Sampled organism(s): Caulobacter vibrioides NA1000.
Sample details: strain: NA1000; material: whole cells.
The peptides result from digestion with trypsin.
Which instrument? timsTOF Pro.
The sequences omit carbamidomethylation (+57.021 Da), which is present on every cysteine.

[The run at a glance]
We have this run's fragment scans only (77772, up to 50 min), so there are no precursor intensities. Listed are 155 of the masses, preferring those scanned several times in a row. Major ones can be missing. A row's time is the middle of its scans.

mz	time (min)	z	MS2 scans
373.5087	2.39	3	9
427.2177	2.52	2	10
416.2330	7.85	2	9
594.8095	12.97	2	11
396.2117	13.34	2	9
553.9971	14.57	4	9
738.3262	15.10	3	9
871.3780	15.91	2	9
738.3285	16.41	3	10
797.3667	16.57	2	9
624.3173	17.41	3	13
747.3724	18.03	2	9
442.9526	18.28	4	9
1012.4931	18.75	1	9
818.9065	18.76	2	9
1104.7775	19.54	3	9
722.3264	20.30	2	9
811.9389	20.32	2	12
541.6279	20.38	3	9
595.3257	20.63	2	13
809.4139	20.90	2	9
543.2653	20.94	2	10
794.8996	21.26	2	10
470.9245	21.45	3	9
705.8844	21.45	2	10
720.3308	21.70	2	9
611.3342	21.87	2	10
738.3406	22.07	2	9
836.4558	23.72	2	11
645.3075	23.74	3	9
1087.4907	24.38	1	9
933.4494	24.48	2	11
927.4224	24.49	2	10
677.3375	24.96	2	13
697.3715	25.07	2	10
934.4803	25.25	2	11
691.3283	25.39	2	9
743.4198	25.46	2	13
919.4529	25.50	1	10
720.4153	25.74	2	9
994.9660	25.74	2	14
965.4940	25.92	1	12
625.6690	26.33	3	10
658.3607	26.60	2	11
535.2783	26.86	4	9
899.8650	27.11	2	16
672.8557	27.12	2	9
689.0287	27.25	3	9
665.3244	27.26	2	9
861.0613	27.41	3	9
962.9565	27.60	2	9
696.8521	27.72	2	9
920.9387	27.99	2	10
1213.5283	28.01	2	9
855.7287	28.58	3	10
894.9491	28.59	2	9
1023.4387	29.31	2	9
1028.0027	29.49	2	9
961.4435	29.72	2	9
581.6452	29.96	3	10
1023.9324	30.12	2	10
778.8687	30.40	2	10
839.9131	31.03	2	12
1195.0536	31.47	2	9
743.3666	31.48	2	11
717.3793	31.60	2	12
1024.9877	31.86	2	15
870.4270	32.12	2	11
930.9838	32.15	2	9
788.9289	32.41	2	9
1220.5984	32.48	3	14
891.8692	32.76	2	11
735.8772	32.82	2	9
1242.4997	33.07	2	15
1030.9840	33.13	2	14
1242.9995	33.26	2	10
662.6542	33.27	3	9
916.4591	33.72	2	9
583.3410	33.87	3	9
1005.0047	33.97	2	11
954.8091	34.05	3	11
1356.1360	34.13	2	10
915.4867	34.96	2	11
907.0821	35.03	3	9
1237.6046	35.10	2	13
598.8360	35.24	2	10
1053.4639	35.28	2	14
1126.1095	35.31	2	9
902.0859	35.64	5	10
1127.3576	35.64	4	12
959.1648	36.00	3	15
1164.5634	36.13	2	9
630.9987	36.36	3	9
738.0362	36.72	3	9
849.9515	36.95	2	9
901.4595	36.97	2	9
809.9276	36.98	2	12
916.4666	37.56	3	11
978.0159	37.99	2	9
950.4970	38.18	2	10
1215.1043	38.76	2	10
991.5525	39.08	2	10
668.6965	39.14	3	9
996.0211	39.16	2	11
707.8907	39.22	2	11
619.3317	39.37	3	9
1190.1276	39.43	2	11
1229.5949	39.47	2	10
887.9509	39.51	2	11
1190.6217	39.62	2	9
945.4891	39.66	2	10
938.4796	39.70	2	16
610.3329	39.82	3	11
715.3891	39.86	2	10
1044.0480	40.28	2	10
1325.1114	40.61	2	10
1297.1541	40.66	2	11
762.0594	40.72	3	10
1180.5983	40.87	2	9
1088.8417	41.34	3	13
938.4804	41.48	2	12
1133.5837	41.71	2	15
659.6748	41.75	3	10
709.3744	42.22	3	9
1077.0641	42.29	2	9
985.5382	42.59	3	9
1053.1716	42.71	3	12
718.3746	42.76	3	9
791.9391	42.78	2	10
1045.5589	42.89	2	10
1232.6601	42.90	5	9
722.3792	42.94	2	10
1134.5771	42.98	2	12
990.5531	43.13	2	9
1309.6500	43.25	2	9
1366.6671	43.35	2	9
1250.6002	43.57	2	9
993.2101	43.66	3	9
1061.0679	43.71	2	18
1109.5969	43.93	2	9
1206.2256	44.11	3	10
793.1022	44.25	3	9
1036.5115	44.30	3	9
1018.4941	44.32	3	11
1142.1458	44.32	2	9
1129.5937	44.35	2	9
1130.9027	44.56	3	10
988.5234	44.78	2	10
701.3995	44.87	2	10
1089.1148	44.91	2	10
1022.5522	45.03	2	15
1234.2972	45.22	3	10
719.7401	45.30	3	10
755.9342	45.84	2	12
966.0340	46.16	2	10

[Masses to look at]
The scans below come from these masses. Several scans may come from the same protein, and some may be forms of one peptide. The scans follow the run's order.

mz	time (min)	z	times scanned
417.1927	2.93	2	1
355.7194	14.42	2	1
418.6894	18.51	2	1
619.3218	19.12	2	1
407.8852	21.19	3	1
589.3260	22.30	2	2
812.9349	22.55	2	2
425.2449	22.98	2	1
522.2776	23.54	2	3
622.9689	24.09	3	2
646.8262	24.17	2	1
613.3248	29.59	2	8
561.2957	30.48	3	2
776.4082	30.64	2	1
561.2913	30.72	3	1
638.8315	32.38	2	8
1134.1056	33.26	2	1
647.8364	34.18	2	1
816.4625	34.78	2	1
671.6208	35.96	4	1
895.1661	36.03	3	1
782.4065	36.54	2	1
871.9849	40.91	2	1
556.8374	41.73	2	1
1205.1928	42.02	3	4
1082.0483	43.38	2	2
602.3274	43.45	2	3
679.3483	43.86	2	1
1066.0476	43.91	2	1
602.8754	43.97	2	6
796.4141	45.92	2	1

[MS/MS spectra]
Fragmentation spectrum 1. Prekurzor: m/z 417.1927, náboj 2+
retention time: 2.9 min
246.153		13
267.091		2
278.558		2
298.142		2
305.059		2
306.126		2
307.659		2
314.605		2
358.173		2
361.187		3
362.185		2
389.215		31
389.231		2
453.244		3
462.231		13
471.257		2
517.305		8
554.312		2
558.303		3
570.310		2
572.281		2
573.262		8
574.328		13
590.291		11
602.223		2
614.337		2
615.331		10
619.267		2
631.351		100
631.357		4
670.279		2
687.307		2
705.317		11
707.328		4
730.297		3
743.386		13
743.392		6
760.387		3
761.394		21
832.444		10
Rank 1: GADQTDAR, probability 99%
Protein: FeS assembly protein SufD (sufD, A0A0H3C7S9)
Fragment annotation: 246.153: y2+, 361.187: y3+, 462.231: y4+, 590.291: y5+, 705.317: y6+, 572.281: y5-H2O+, 573.262: y5-NH3+, 687.307: y6-H2O+

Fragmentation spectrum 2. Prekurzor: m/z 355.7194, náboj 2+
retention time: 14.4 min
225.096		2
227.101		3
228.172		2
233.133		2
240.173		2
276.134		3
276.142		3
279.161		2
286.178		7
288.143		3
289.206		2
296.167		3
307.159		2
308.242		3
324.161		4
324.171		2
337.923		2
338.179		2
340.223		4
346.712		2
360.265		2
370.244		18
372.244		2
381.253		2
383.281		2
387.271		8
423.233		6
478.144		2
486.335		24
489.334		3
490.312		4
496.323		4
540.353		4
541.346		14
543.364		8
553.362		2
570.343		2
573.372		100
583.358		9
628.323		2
Rank 1: AKAPPAR, probability 30%
Protein: Protein-glutamine gamma-glutamyltransferase-like C-terminal domain-containing protein (CCNA_03887, A0A0H3IA71), if the peptide is right
Fragment annotation: 423.233: y4-NH3+, 346.712: prec-H2O++

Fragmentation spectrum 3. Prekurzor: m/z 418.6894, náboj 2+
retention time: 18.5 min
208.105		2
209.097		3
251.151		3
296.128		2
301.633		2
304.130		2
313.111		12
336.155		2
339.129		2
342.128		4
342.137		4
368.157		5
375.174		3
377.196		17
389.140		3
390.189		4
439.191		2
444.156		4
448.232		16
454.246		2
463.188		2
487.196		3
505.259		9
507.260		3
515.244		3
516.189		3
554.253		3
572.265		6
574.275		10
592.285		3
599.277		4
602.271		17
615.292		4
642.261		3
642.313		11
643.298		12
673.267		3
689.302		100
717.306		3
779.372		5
Rank 1: FD[Dehydrated]SGAMAR, probability 60%; else FDS[Dehydrated]GAMAR, probability 30%
The fragments leave the site open.
Protein: 2-oxoacid ferredoxin oxidoreductase Vor (vor, A0A0H3CCR2)
Fragment annotation (best match): 377.196: y3+, 448.232: y4+, 505.259: y5+, 592.285: y6+, 689.302: y7+, 389.140: b4+, 574.275: y6-H2O+, 304.130: a3+, 313.111: internal D[Dehydrated]SGA

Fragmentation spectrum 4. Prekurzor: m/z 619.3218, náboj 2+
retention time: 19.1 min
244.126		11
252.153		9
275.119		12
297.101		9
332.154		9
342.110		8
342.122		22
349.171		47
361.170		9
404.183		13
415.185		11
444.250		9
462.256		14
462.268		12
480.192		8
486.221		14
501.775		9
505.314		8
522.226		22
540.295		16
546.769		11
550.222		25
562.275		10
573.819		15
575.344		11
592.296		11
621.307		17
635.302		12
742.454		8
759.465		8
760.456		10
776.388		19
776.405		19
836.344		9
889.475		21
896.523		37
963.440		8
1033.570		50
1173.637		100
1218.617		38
Rank 1: M[Oxidation]GHHALILSDK, probability 99%
Protein: FeS assembly protein SufD (sufD, A0A0H3C7S9)
Fragment annotation: 349.171: y3+, 462.256: y4+, 575.344: y5+, 759.465: y7+, 896.523: y8+, 1033.570: y9+, 342.122: b3+, 550.222: b5+, 332.154: b6++, 776.388: b7+, 889.475: b8+, 244.126: y2-H2O+, 444.250: y4-H2O+, 415.185: b4-CH4SO+, 486.221: b5-CH4SO+, 522.226: a5+

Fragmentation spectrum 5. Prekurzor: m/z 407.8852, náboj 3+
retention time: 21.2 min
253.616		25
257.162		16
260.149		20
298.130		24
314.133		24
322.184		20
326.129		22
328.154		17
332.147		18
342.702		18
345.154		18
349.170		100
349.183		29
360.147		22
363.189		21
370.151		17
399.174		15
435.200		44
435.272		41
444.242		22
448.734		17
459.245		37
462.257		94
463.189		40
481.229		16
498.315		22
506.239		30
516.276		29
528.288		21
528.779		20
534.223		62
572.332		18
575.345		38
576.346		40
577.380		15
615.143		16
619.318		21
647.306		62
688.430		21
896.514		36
Against scan 4, the neutral mass is about 16.00 Da lighter. Shared peaks include that scan's y3+, y4+, y5+ and y8+. Shifted by that mass: scan 4's b3+ to 326.129, b5+ to 534.223.
Rank 1: MGHHALILSDK, probability 99%
Protein: FeS assembly protein SufD (sufD, A0A0H3C7S9)
Fragment annotation: 349.170: y3+, 462.257: y4+, 575.345: y5+, 688.430: y6+, 896.514: y8+, 326.129: b3+, 463.189: b4+, 534.223: b5+, 647.306: b6+, 332.147: y3-NH3+, 444.242: y4-H2O+, 298.130: a3+, 619.318: a6+, 435.272: internal HALI, 459.245: internal HHAL

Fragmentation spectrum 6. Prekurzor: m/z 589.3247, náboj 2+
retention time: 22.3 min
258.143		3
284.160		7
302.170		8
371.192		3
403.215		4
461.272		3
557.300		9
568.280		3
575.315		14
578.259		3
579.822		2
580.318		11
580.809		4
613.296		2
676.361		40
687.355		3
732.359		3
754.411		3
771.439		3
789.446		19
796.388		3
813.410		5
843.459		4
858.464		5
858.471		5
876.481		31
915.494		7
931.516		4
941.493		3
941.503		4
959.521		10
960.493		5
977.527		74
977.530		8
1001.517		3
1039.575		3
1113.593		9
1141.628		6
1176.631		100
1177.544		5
Rank 1: TVTSLTNNTVK, probability 99%
Protein: 23S rRNA methyltransferase (CCNA_01245, A0A0H3C6W2)
Fragment annotation: 461.272: y4+, 575.315: y5+, 676.361: y6+, 789.446: y7+, 876.481: y8+, 977.527: y9+, 302.170: b3+, 557.300: y5-H2O+, 771.439: y7-H2O+, 858.471: y8-H2O+, 959.521: y9-H2O+, 960.493: y9-NH3+, 284.160: b3-H2O+, 371.192: b4-H2O+, 813.410: b8-H2O+, 580.318: prec-H2O++, 580.809: prec-NH3++, 403.215: internal TSLT

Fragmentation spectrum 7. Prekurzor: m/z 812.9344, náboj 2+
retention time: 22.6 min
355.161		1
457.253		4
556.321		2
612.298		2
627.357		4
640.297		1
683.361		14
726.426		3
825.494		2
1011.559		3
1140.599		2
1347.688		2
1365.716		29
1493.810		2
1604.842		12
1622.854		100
Rank 1: unidentified
Seems to contain ions of: EKPQEGEVVAVGPGAR/2 at m/z 811.93, with 457.253: y5+, 556.321: y6+, 612.298: b5+, 627.357: y7+, 726.426: y8+, 825.494: y9+, 1011.559: y11+, 1140.599: y12+, 1365.716: y14+, 1493.810: y15+

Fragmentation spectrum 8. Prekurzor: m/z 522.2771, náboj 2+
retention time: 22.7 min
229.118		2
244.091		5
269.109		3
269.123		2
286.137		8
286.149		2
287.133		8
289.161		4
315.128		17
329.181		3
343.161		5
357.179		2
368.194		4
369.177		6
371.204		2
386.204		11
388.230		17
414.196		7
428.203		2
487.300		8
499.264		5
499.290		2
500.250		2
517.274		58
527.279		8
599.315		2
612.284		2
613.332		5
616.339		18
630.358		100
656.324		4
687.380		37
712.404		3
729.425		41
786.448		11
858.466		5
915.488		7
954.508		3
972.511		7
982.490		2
Rank 1: AGGEVIEVNR, probability 99%
Protein: 23S rRNA methyltransferase (CCNA_01245, A0A0H3C6W2)
Fragment annotation: 289.161: y2+, 388.230: y3+, 517.274: y4+, 630.358: y5+, 729.425: y6+, 858.466: y7+, 915.488: y8+, 972.511: y9+, 315.128: b4+, 414.196: b5+, 527.279: b6+, 656.324: b7+, 371.204: y3-NH3+, 499.264: y4-H2O+, 500.250: y4-NH3+, 613.332: y5-NH3+, 712.404: y6-NH3+, 954.508: y9-H2O+, 287.133: a4+, 386.204: a5+, 499.290: a6+, 229.118: internal EV, 244.091: internal GGE, 286.137: internal GEV, 343.161: internal EVN

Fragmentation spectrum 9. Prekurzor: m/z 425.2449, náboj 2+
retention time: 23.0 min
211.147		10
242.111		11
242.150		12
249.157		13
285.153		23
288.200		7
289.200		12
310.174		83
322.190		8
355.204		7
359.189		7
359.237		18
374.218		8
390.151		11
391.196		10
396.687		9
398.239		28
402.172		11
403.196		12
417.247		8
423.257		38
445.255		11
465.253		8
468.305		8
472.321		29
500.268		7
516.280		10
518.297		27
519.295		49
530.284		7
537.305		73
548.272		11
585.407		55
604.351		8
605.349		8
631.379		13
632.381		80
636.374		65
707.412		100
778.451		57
Rank 1: AAAVNLYK, probability 99%
Protein: 2-oxoacid ferredoxin oxidoreductase Vor (vor, A0A0H3CCR2)
Fragment annotation: 310.174: y2+, 423.257: y3+, 537.305: y4+, 636.374: y5+, 707.412: y6+, 778.451: y7+, 519.295: y4-H2O+, 242.150: internal AAV, 391.196: internal NLY, 398.239: internal AVNL

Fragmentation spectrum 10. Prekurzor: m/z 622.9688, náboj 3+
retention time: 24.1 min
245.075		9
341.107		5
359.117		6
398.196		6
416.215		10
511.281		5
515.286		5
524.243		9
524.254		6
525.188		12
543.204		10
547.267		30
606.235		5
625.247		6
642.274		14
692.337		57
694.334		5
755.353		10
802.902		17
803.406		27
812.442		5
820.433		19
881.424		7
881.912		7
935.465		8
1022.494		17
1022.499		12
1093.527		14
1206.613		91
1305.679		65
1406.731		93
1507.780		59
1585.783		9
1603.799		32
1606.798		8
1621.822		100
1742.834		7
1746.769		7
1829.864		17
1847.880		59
Rank 1: unknown
Seems to contain ions of: DENTTVIASDKPAAYDR/3 at m/z 622.63, with 245.075: b2+, 359.117: b3+, 524.243: y4+, 692.337: y6+, 820.433: y7+, 1022.494: y9+, 1093.527: y10+, 1206.613: y11+, 1305.679: y12+, 1406.731: y13+, 1507.780: y14+, 1621.822: y15+

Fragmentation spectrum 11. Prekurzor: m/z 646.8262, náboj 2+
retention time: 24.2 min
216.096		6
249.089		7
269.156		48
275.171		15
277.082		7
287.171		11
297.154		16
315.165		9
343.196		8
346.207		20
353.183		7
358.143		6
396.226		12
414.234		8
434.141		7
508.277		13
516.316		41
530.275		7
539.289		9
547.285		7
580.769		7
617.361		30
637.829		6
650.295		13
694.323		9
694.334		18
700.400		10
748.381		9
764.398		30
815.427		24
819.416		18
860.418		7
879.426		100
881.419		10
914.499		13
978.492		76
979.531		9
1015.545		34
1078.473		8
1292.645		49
Rank 1: AGSVVDM[Oxidation]TGLAQK, probability 99%
Protein: 2-oxoacid ferredoxin oxidoreductase Vor (vor, A0A0H3CCR2)
Fragment annotation: 275.171: y2+, 346.207: y3+, 516.316: y5+, 617.361: y6+, 764.398: y7+, 879.426: y8+, 978.492: y9+, 539.289: y10++, 216.096: b3+, 315.165: b4+, 414.234: b5+, 700.400: y7-CH4SO+, 815.427: y8-CH4SO+, 914.499: y9-CH4SO+, 530.275: y10-H2O++, 297.154: b4-H2O+, 396.226: b5-H2O+, 287.171: a4+, 637.829: prec-H2O++, 1292.645: prec+, 249.089: internal M[Oxidation]T, 343.196: internal GSVV

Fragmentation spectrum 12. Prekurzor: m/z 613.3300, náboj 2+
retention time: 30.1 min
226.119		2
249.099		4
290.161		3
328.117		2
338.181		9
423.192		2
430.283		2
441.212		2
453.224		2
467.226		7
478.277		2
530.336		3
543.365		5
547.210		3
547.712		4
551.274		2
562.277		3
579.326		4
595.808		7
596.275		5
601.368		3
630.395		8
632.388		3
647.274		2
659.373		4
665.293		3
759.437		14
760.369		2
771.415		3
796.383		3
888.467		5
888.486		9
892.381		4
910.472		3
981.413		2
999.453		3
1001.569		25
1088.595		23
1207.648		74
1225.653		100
Rank 1: HSLEESLIAAR, probability 99%
Protein: histidine kinase (CCNA_00623, A0A0H3C466)
Fragment annotation: 430.283: y4+, 543.365: y5+, 630.395: y6+, 759.437: y7+, 888.486: y8+, 1001.569: y9+, 1088.595: y10+, 338.181: b3+, 467.226: b4+, 596.275: b5+, 796.383: b7+, 665.293: b6-H2O+, 1225.653: prec+

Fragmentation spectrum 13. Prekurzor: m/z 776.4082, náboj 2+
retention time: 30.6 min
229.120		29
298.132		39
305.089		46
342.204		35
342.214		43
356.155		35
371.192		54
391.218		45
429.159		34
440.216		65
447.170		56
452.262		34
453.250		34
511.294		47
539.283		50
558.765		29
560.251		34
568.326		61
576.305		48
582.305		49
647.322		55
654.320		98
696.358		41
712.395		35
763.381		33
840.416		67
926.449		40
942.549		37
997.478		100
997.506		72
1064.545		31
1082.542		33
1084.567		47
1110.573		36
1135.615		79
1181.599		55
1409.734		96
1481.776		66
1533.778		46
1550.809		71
Rank 1: LAADPAWRPDAAAAR, probability 60%
Protein: Protein-glutamine gamma-glutamyltransferase-like C-terminal domain-containing protein (CCNA_03887, A0A0H3IA71), if the peptide is right
Fragment annotation: 1084.567: y10+, 1181.599: y11+, 371.192: b4+, 539.283: b6+, 654.320: y7-NH3+, 582.305: y11-H2O++

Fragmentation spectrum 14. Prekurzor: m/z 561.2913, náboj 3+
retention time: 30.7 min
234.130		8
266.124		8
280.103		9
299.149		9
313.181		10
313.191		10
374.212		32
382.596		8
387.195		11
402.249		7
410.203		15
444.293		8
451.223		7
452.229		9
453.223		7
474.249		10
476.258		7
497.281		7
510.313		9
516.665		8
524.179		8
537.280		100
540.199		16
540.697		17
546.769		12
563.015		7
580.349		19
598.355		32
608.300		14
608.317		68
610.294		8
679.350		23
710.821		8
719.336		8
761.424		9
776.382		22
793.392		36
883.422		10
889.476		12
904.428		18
Rank 1: IAQLTAYQNAAYAQR, probability 99%
Protein: 2-oxoacid ferredoxin oxidoreductase Vor (vor, A0A0H3CCR2)
Fragment annotation: 374.212: y3+, 537.280: y4+, 608.317: y5+, 679.350: y6+, 793.392: y7+, 313.191: b3+, 598.355: b6+, 761.424: b7+, 889.476: b8+, 776.382: y7-NH3+, 904.428: y8-NH3+, 580.349: b6-H2O+

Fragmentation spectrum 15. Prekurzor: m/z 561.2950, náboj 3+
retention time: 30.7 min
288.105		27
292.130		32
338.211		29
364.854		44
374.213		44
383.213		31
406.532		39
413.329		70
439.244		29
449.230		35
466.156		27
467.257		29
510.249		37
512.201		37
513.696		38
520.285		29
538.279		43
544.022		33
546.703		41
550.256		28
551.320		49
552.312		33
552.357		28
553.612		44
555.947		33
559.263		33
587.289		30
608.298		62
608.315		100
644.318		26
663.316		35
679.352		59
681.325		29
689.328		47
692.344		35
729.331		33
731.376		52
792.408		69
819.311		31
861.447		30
Same precursor as scan 14 and at about the same time. Shared peaks include that scan's y3+, y5+ and y6+.
Rank 1: IAQLTAYQNAAYAQR, probability 60%
Protein: 2-oxoacid ferredoxin oxidoreductase Vor (vor, A0A0H3CCR2), if the peptide is right
Fragment annotation: 374.213: y3+, 608.315: y5+, 679.352: y6+

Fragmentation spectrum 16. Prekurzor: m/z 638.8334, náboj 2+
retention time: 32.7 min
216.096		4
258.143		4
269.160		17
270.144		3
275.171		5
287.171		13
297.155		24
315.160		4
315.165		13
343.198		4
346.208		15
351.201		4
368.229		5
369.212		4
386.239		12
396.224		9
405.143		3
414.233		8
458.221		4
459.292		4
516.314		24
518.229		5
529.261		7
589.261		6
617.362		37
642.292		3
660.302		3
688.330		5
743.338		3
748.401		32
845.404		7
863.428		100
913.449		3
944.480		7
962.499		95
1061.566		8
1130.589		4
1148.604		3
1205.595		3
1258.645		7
Relative to scan 11, the neutral mass is about 15.99 Da lighter. Shared peaks include scan 11's b3+, b4+, b5+, y2+, y3+, y5+ and y6+. Shifted by that mass: scan 11's y7+ to 748.401, y8+ to 863.428, y9+ to 962.499.
Rank 1: AGSVVDMTGLAQK, probability 99%
Protein: 2-oxoacid ferredoxin oxidoreductase Vor (vor, A0A0H3CCR2)
Fragment annotation: 275.171: y2+, 346.208: y3+, 459.292: y4+, 516.314: y5+, 617.362: y6+, 748.401: y7+, 863.428: y8+, 962.499: y9+, 1061.566: y10+, 1148.604: y11+, 216.096: b3+, 315.165: b4+, 414.233: b5+, 529.261: b6+, 660.302: b7+, 258.143: y2-NH3+, 944.480: y9-H2O+, 1130.589: y11-H2O+, 297.155: b4-H2O+, 396.224: b5-H2O+, 642.292: b7-H2O+, 743.338: b8-H2O+, 913.449: b10-H2O+, 287.171: a4+, 386.239: a5+, 343.198: internal GSVV, 405.143: internal DMTG

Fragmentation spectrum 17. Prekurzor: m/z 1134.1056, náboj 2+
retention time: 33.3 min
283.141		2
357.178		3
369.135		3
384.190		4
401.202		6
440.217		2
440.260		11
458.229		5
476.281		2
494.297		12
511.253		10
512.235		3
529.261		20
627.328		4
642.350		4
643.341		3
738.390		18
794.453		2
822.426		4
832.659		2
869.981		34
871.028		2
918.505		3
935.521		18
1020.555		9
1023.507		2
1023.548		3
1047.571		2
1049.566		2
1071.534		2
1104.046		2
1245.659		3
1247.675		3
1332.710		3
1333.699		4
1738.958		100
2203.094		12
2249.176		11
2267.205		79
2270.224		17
Rank 1: not identified

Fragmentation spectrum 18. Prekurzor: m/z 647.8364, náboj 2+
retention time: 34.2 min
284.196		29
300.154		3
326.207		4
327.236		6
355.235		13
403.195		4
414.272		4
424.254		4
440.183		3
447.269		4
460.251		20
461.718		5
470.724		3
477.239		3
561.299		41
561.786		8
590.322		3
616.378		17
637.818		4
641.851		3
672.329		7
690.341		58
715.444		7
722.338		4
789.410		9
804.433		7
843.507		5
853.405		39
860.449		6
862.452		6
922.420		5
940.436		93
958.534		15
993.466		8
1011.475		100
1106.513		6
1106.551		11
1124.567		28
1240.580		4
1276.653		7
Rank 1: GLIASYETGLDR, probability 99%
Protein: 2-oxoacid ferredoxin oxidoreductase Vor (vor, A0A0H3CCR2)
Fragment annotation: 460.251: y4+, 561.299: y5+, 690.341: y6+, 853.405: y7+, 940.436: y8+, 470.724: y8++, 1011.475: y9+, 1124.567: y10+, 284.196: b3+, 355.235: b4+, 672.329: y6-H2O+, 922.420: y8-H2O+, 461.718: y8-H2O++, 993.466: y9-H2O+, 1106.551: y10-H2O+, 424.254: b5-H2O+

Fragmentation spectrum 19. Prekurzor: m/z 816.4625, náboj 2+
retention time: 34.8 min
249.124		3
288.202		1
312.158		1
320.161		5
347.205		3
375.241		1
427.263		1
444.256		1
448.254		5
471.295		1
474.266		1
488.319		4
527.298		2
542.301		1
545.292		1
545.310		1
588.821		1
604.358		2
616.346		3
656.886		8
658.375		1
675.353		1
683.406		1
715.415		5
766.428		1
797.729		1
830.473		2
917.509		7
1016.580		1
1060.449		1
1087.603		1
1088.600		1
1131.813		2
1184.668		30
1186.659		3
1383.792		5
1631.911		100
Rank 1: TFAKPAVSNLDLTVR, probability 99%
Protein: ABC transporter ATP-binding protein (CCNA_00881, A0A0H3C816)
Fragment annotation: 488.319: y4+, 830.473: y7+, 917.509: y8+, 1016.580: y9+, 1087.603: y10+, 1184.668: y11+, 656.886: y12++, 1383.792: y13+, 249.124: b2+, 320.161: b3+, 448.254: b4+, 545.310: b5+, 616.346: b6+, 715.415: b7+, 471.295: y4-NH3+, 527.298: b5-H2O+, 1631.911: prec+, 1088.600: y10+ iso1

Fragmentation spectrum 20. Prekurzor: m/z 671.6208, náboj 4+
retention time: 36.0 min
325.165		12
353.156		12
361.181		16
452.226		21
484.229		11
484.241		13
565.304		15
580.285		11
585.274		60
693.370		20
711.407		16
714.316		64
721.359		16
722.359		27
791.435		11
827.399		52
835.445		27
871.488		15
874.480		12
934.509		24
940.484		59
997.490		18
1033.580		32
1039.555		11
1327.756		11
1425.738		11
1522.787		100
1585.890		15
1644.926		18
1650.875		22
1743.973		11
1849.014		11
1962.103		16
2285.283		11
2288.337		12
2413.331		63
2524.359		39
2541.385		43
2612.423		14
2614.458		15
Rank 1: AAQGASHVIVVKPGESLVLLESHEGR, probability 99%
Protein: FeS assembly protein SufD (sufD, A0A0H3C7S9)
Fragment annotation: 361.181: y3+, 585.274: y5+, 714.316: y6+, 827.399: y7+, 940.484: y8+, 1039.555: y9+, 1425.738: y13+, 1522.787: y14+, 1650.875: y15+, 1849.014: y17+, 1962.103: y18+, 2285.283: y21+, 2413.331: y23+, 2541.385: y24+, 2612.423: y25+, 871.488: y25+++, 722.359: b8+, 835.445: b9+, 934.509: b10+, 1033.580: b11+, 1644.926: b17+, 1743.973: b18+, 2524.359: y24-NH3+, 353.156: internal GASH, 484.241: internal PGESL

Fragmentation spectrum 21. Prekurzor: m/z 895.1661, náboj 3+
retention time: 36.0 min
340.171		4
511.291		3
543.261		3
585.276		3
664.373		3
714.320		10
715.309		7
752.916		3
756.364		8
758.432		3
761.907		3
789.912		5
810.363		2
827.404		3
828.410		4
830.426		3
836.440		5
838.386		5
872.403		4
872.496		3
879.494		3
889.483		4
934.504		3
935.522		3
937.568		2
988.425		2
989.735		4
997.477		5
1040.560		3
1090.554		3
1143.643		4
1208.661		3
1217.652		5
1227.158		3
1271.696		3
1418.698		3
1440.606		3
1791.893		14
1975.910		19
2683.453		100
Same neutral mass as scan 20, at another charge and at about the same time. The peaks in common include that scan's y5+, y6+ and y7+.
Rank 1: AAQGASHVIVVKPGESLVLLESHEGR, probability 60%
Protein: FeS assembly protein SufD (sufD, A0A0H3C7S9), if the peptide is right
Fragment annotation: 585.276: y5+, 714.320: y6+, 827.404: y7+, 761.907: y14++, 872.496: b18++, 889.483: prec-NH3+++, 2683.453: prec+

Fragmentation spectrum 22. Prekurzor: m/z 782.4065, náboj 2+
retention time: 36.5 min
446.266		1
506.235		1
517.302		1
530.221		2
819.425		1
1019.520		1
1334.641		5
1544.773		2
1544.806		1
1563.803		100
Rank 1: EREDSGLFLAEGLK, probability 60%
Protein: 23S rRNA methyltransferase (CCNA_01245, A0A0H3C6W2), if the peptide is right
Fragment annotation: 446.266: y4+, 517.302: y5+, 530.221: b4+, 1563.803: prec+

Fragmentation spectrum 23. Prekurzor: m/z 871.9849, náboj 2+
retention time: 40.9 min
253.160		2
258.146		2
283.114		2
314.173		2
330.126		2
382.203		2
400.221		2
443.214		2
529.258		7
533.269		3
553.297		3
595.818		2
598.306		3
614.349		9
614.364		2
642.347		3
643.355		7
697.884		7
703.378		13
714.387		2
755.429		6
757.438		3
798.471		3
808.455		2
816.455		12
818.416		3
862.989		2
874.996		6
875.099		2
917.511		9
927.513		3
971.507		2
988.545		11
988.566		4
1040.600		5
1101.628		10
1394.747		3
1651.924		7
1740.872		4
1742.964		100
Rank 1: AKAEELLATLGLASEAR, probability 99%
Protein: ABC transporter ATP-binding protein (CCNA_00881, A0A0H3C816)
Fragment annotation: 533.269: y5+, 703.378: y7+, 816.455: y8+, 917.511: y9+, 988.545: y10+, 1101.628: y11+, 400.221: b4+, 529.258: b5+, 642.347: b6+, 755.429: b7+, 927.513: b9+, 1040.600: b10+, 971.507: y10-NH3+, 382.203: b4-H2O+, 808.455: b8-H2O+, 614.349: a6+, 862.989: prec-H2O++, 1742.964: prec+, 443.214: internal AEEL

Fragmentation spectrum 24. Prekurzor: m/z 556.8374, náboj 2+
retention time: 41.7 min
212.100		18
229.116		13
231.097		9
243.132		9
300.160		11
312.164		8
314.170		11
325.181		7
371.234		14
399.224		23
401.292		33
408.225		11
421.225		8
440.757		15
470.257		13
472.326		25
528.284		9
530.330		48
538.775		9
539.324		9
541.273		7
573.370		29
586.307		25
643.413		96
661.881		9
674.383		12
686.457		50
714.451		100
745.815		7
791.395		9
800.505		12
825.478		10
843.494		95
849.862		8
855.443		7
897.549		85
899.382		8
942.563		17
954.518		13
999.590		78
Rank 1: LGVEALELIR, probability 99%
Protein: histidine kinase (CCNA_00623, A0A0H3C466)
Fragment annotation: 401.292: y3+, 530.330: y4+, 643.413: y5+, 714.451: y6+, 843.494: y7+, 942.563: y8+, 999.590: y9+, 399.224: b4+, 470.257: b5+, 825.478: b8+, 243.132: internal LE, 314.170: internal EAL

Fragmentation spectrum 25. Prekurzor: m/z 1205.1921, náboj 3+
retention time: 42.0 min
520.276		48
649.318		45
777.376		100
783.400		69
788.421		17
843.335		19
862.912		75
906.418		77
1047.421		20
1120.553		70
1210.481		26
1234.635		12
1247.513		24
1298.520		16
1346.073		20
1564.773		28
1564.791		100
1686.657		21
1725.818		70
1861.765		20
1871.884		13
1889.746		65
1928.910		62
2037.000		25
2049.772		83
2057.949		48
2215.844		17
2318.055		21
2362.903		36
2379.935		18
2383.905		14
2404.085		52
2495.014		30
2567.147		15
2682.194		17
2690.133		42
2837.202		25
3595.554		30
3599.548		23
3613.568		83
Rank 1: INQSSCNQDYSCVEGFCPSFITLEGAESAQSK, probability 90%
Protein: 2-oxoacid ferredoxin oxidoreductase Vor (vor, A0A0H3CCR2)
Fragment annotation: 520.276: y5+, 649.318: y6+, 777.376: y8+, 906.418: y9+, 1120.553: y11+, 1564.791: y15+, 862.912: y16++, 1871.884: y17+, 1928.910: y18+, 2057.949: y19+, 2404.085: y22+, 2567.147: y23+, 2682.194: y24+, 1047.421: b9+, 1210.481: b10+, 1889.746: b16+, 2049.772: b17+, 2837.202: b24+, 2215.844: b19-H2O+, 2362.903: b20-H2O+, 2690.133: b23-H2O+, 3613.568: prec+

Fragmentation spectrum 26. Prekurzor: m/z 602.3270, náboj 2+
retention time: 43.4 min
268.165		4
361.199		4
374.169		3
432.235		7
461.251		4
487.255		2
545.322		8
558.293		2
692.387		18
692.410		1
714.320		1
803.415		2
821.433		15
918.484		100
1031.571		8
Rank 1: ATIPEFLAWR, probability 99%
Protein: 23S rRNA methyltransferase (CCNA_01245, A0A0H3C6W2)
Fragment annotation: 361.199: y2+, 432.235: y3+, 545.322: y4+, 692.387: y5+, 821.433: y6+, 918.484: y7+, 1031.571: y8+, 803.415: y6-H2O+, 558.293: y9-NH3++, 268.165: b3-H2O+, 374.169: internal PEF, 487.255: internal IPEF

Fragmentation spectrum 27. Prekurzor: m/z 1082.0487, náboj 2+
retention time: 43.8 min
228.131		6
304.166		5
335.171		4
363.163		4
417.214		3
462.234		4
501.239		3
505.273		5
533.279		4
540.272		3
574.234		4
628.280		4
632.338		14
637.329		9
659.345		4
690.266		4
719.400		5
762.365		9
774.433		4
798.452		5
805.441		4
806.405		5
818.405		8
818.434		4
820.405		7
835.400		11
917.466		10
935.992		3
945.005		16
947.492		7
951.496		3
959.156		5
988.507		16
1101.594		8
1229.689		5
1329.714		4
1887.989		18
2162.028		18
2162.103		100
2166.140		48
Rank 1: AGAYVSDVALDIAVGEGASLER, probability 90%
Protein: FeS assembly protein SufD (sufD, A0A0H3C7S9)
Fragment annotation: 304.166: y2+, 632.338: y6+, 818.405: y8+, 917.466: y9+, 988.507: y10+, 1101.594: y11+, 1329.714: y13+, 363.163: b4+, 462.234: b5+, 947.492: b10+, 335.171: a4+

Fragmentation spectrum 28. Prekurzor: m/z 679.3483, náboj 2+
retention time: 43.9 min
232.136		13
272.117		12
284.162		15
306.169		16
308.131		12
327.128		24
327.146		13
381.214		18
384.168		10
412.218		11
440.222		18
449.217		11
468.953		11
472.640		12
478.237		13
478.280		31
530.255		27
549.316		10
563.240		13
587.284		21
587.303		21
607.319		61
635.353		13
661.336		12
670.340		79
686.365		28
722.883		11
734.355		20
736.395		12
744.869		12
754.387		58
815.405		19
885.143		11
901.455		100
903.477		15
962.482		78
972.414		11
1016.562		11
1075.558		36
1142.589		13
Rank 1: QSQIFFEVFGR, probability 99%
Protein: Glutamine amidotransferase, class I (CCNA_03234, A0A0H3CCN4)
Fragment annotation: 478.280: y4+, 607.319: y5+, 754.387: y6+, 901.455: y7+, 1142.589: y9+, 327.128: b3-NH3+, 587.284: b5-NH3+, 734.355: b6-NH3+, 670.340: prec-H2O++

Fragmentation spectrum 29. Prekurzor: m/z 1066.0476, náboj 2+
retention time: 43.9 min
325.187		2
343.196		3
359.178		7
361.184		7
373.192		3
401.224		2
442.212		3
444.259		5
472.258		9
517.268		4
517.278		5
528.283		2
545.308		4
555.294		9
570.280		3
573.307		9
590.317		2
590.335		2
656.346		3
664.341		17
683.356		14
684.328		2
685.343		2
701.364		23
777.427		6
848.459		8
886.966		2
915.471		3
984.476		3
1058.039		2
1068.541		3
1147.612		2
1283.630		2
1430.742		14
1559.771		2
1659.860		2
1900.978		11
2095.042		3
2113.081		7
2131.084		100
Rank 1: MVAGLTQPDAGEIAIFGVDAR, probability 99%
Protein: ABC transporter ATP-binding protein (CCNA_00881, A0A0H3C816)
Fragment annotation: 361.184: y3+, 517.268: y5+, 664.341: y6+, 777.427: y7+, 848.459: y8+, 1147.612: y11+, 1430.742: y14+, 1659.860: y16+, 886.966: y17++, 915.471: y18++, 1900.978: y19+, 359.178: b4+, 472.258: b5+, 573.307: b6+, 701.364: b7+, 984.476: b10+, 1283.630: b13+, 555.294: b6-H2O+, 683.356: b7-H2O+, 684.328: b7-NH3+, 545.308: a6+, 2131.084: prec+, 325.187: internal LTQ-H2O, 343.196: internal LTQ

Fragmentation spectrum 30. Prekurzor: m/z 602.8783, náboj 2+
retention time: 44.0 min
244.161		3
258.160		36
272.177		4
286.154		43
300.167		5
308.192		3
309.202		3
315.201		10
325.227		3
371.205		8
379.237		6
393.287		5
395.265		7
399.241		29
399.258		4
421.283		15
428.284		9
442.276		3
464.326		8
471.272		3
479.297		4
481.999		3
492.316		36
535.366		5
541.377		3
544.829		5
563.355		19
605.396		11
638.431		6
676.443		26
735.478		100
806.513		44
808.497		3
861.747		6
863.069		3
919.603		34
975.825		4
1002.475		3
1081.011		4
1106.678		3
Rank 1: VWLAPPLLAPK, probability 99%
Protein: 2-oxoacid ferredoxin oxidoreductase Vor (vor, A0A0H3CCR2)
Fragment annotation: 315.201: y3+, 428.284: y4+, 541.377: y5+, 638.431: y6+, 735.478: y7+, 806.513: y8+, 919.603: y9+, 286.154: b2+, 399.241: b3+, 544.829: y10-NH3++, 258.160: a2+, 371.205: internal WLA, 379.237: internal LAPP, 395.265: internal PLLA, 421.283: internal PPLL, 492.316: internal PPLLA

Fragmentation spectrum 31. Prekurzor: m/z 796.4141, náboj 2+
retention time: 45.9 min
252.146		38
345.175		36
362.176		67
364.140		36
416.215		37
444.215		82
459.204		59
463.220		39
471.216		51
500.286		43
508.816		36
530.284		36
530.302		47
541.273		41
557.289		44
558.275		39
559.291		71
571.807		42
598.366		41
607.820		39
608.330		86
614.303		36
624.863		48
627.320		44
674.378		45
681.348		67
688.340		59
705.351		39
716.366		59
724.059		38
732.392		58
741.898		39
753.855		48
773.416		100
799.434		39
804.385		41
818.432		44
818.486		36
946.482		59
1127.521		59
Rank 1: TLEDVFLQLTAEAAA, probability 90%
Protein: ABC transporter ATP-binding protein (CCNA_00881, A0A0H3C816)
Fragment annotation: 459.204: b4+, 558.275: b5+, 705.351: b6+, 818.432: b7+, 946.482: b8+, 530.284: a5+

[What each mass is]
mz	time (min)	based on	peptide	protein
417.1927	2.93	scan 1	GADQTDAR	sufD
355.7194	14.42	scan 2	AKAPPAR (only a guess)	Protein-glutamine gamma-glutamyltransferase-like C-terminal domain-containing protein (A0A0H3IA71), if the peptide is right
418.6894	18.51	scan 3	FD[Dehydrated]SGAMAR (site uncertain)	vor
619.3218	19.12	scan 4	M[Oxidation]GHHALILSDK	sufD
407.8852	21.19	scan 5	MGHHALILSDK	sufD
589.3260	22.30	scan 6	TVTSLTNNTVK	23S rRNA methyltransferase (A0A0H3C6W2)
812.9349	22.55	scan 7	not assigned	-
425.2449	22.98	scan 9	AAAVNLYK	vor
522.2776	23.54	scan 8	AGGEVIEVNR	23S rRNA methyltransferase (A0A0H3C6W2)
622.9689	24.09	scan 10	not assigned	-
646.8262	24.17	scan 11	AGSVVDM[Oxidation]TGLAQK	vor
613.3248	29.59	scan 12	HSLEESLIAAR	histidine kinase (A0A0H3C466)
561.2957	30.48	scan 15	IAQLTAYQNAAYAQR (uncertain)	vor, if the peptide is right
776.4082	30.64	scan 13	LAADPAWRPDAAAAR (uncertain)	Protein-glutamine gamma-glutamyltransferase-like C-terminal domain-containing protein (A0A0H3IA71), if the peptide is right
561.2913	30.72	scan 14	IAQLTAYQNAAYAQR	vor
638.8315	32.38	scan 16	AGSVVDMTGLAQK	vor
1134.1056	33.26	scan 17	not assigned	-
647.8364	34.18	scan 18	GLIASYETGLDR	vor
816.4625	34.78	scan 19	TFAKPAVSNLDLTVR	ABC transporter ATP-binding protein (A0A0H3C816)
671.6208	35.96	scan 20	AAQGASHVIVVKPGESLVLLESHEGR	sufD
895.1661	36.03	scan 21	AAQGASHVIVVKPGESLVLLESHEGR (uncertain)	sufD, if the peptide is right
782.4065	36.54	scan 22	EREDSGLFLAEGLK (uncertain)	23S rRNA methyltransferase (A0A0H3C6W2), if the peptide is right
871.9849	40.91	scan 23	AKAEELLATLGLASEAR	ABC transporter ATP-binding protein (A0A0H3C816)
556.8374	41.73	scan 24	LGVEALELIR	histidine kinase (A0A0H3C466)
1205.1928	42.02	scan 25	INQSSCNQDYSCVEGFCPSFITLEGAESAQSK	vor
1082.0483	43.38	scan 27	AGAYVSDVALDIAVGEGASLER	sufD
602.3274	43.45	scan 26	ATIPEFLAWR	23S rRNA methyltransferase (A0A0H3C6W2)
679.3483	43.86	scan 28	QSQIFFEVFGR	Glutamine amidotransferase, class I (A0A0H3CCN4)
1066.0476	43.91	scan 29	MVAGLTQPDAGEIAIFGVDAR	ABC transporter ATP-binding protein (A0A0H3C816)
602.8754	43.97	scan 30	VWLAPPLLAPK	vor
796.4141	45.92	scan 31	TLEDVFLQLTAEAAA	ABC transporter ATP-binding protein (A0A0H3C816)

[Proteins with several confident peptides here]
- Scans 1, 4, 5, 20 and 27: 4 peptides of FeS assembly protein SufD (sufD, A0A0H3C7S9). These scans cover residues 88-135 and 242-260 of its 342 residues. Scan 21 may belong here too.
- Scans 3, 9, 11, 14, 16, 18, 25 and 30: 7 peptides of 2-oxoacid ferredoxin oxidoreductase Vor (vor, A0A0H3CCR2). These scans cover residues 666-697, 749-761, 835-842, 945-959, 986-993, 1027-1037 and 1085-1096 of its 1146 residues. Scan 15 may belong here too.
- Scans 6, 8 and 26: 3 peptides of 23S rRNA methyltransferase (CCNA_01245, A0A0H3C6W2). These scans cover residues 5-15, 75-84 and 178-187 of its 263 residues. Scan 22 may belong here too.
- Scans 12 and 24: 2 peptides of histidine kinase (CCNA_00623, A0A0H3C466). These scans cover residues 27-36 and 351-361 of its 735 residues.
- Scans 19, 23, 29 and 31: 4 peptides of ABC transporter ATP-binding protein (CCNA_00881, A0A0H3C816). These scans cover residues 17-31, 52-72, 117-133 and 236-250 of its 250 residues.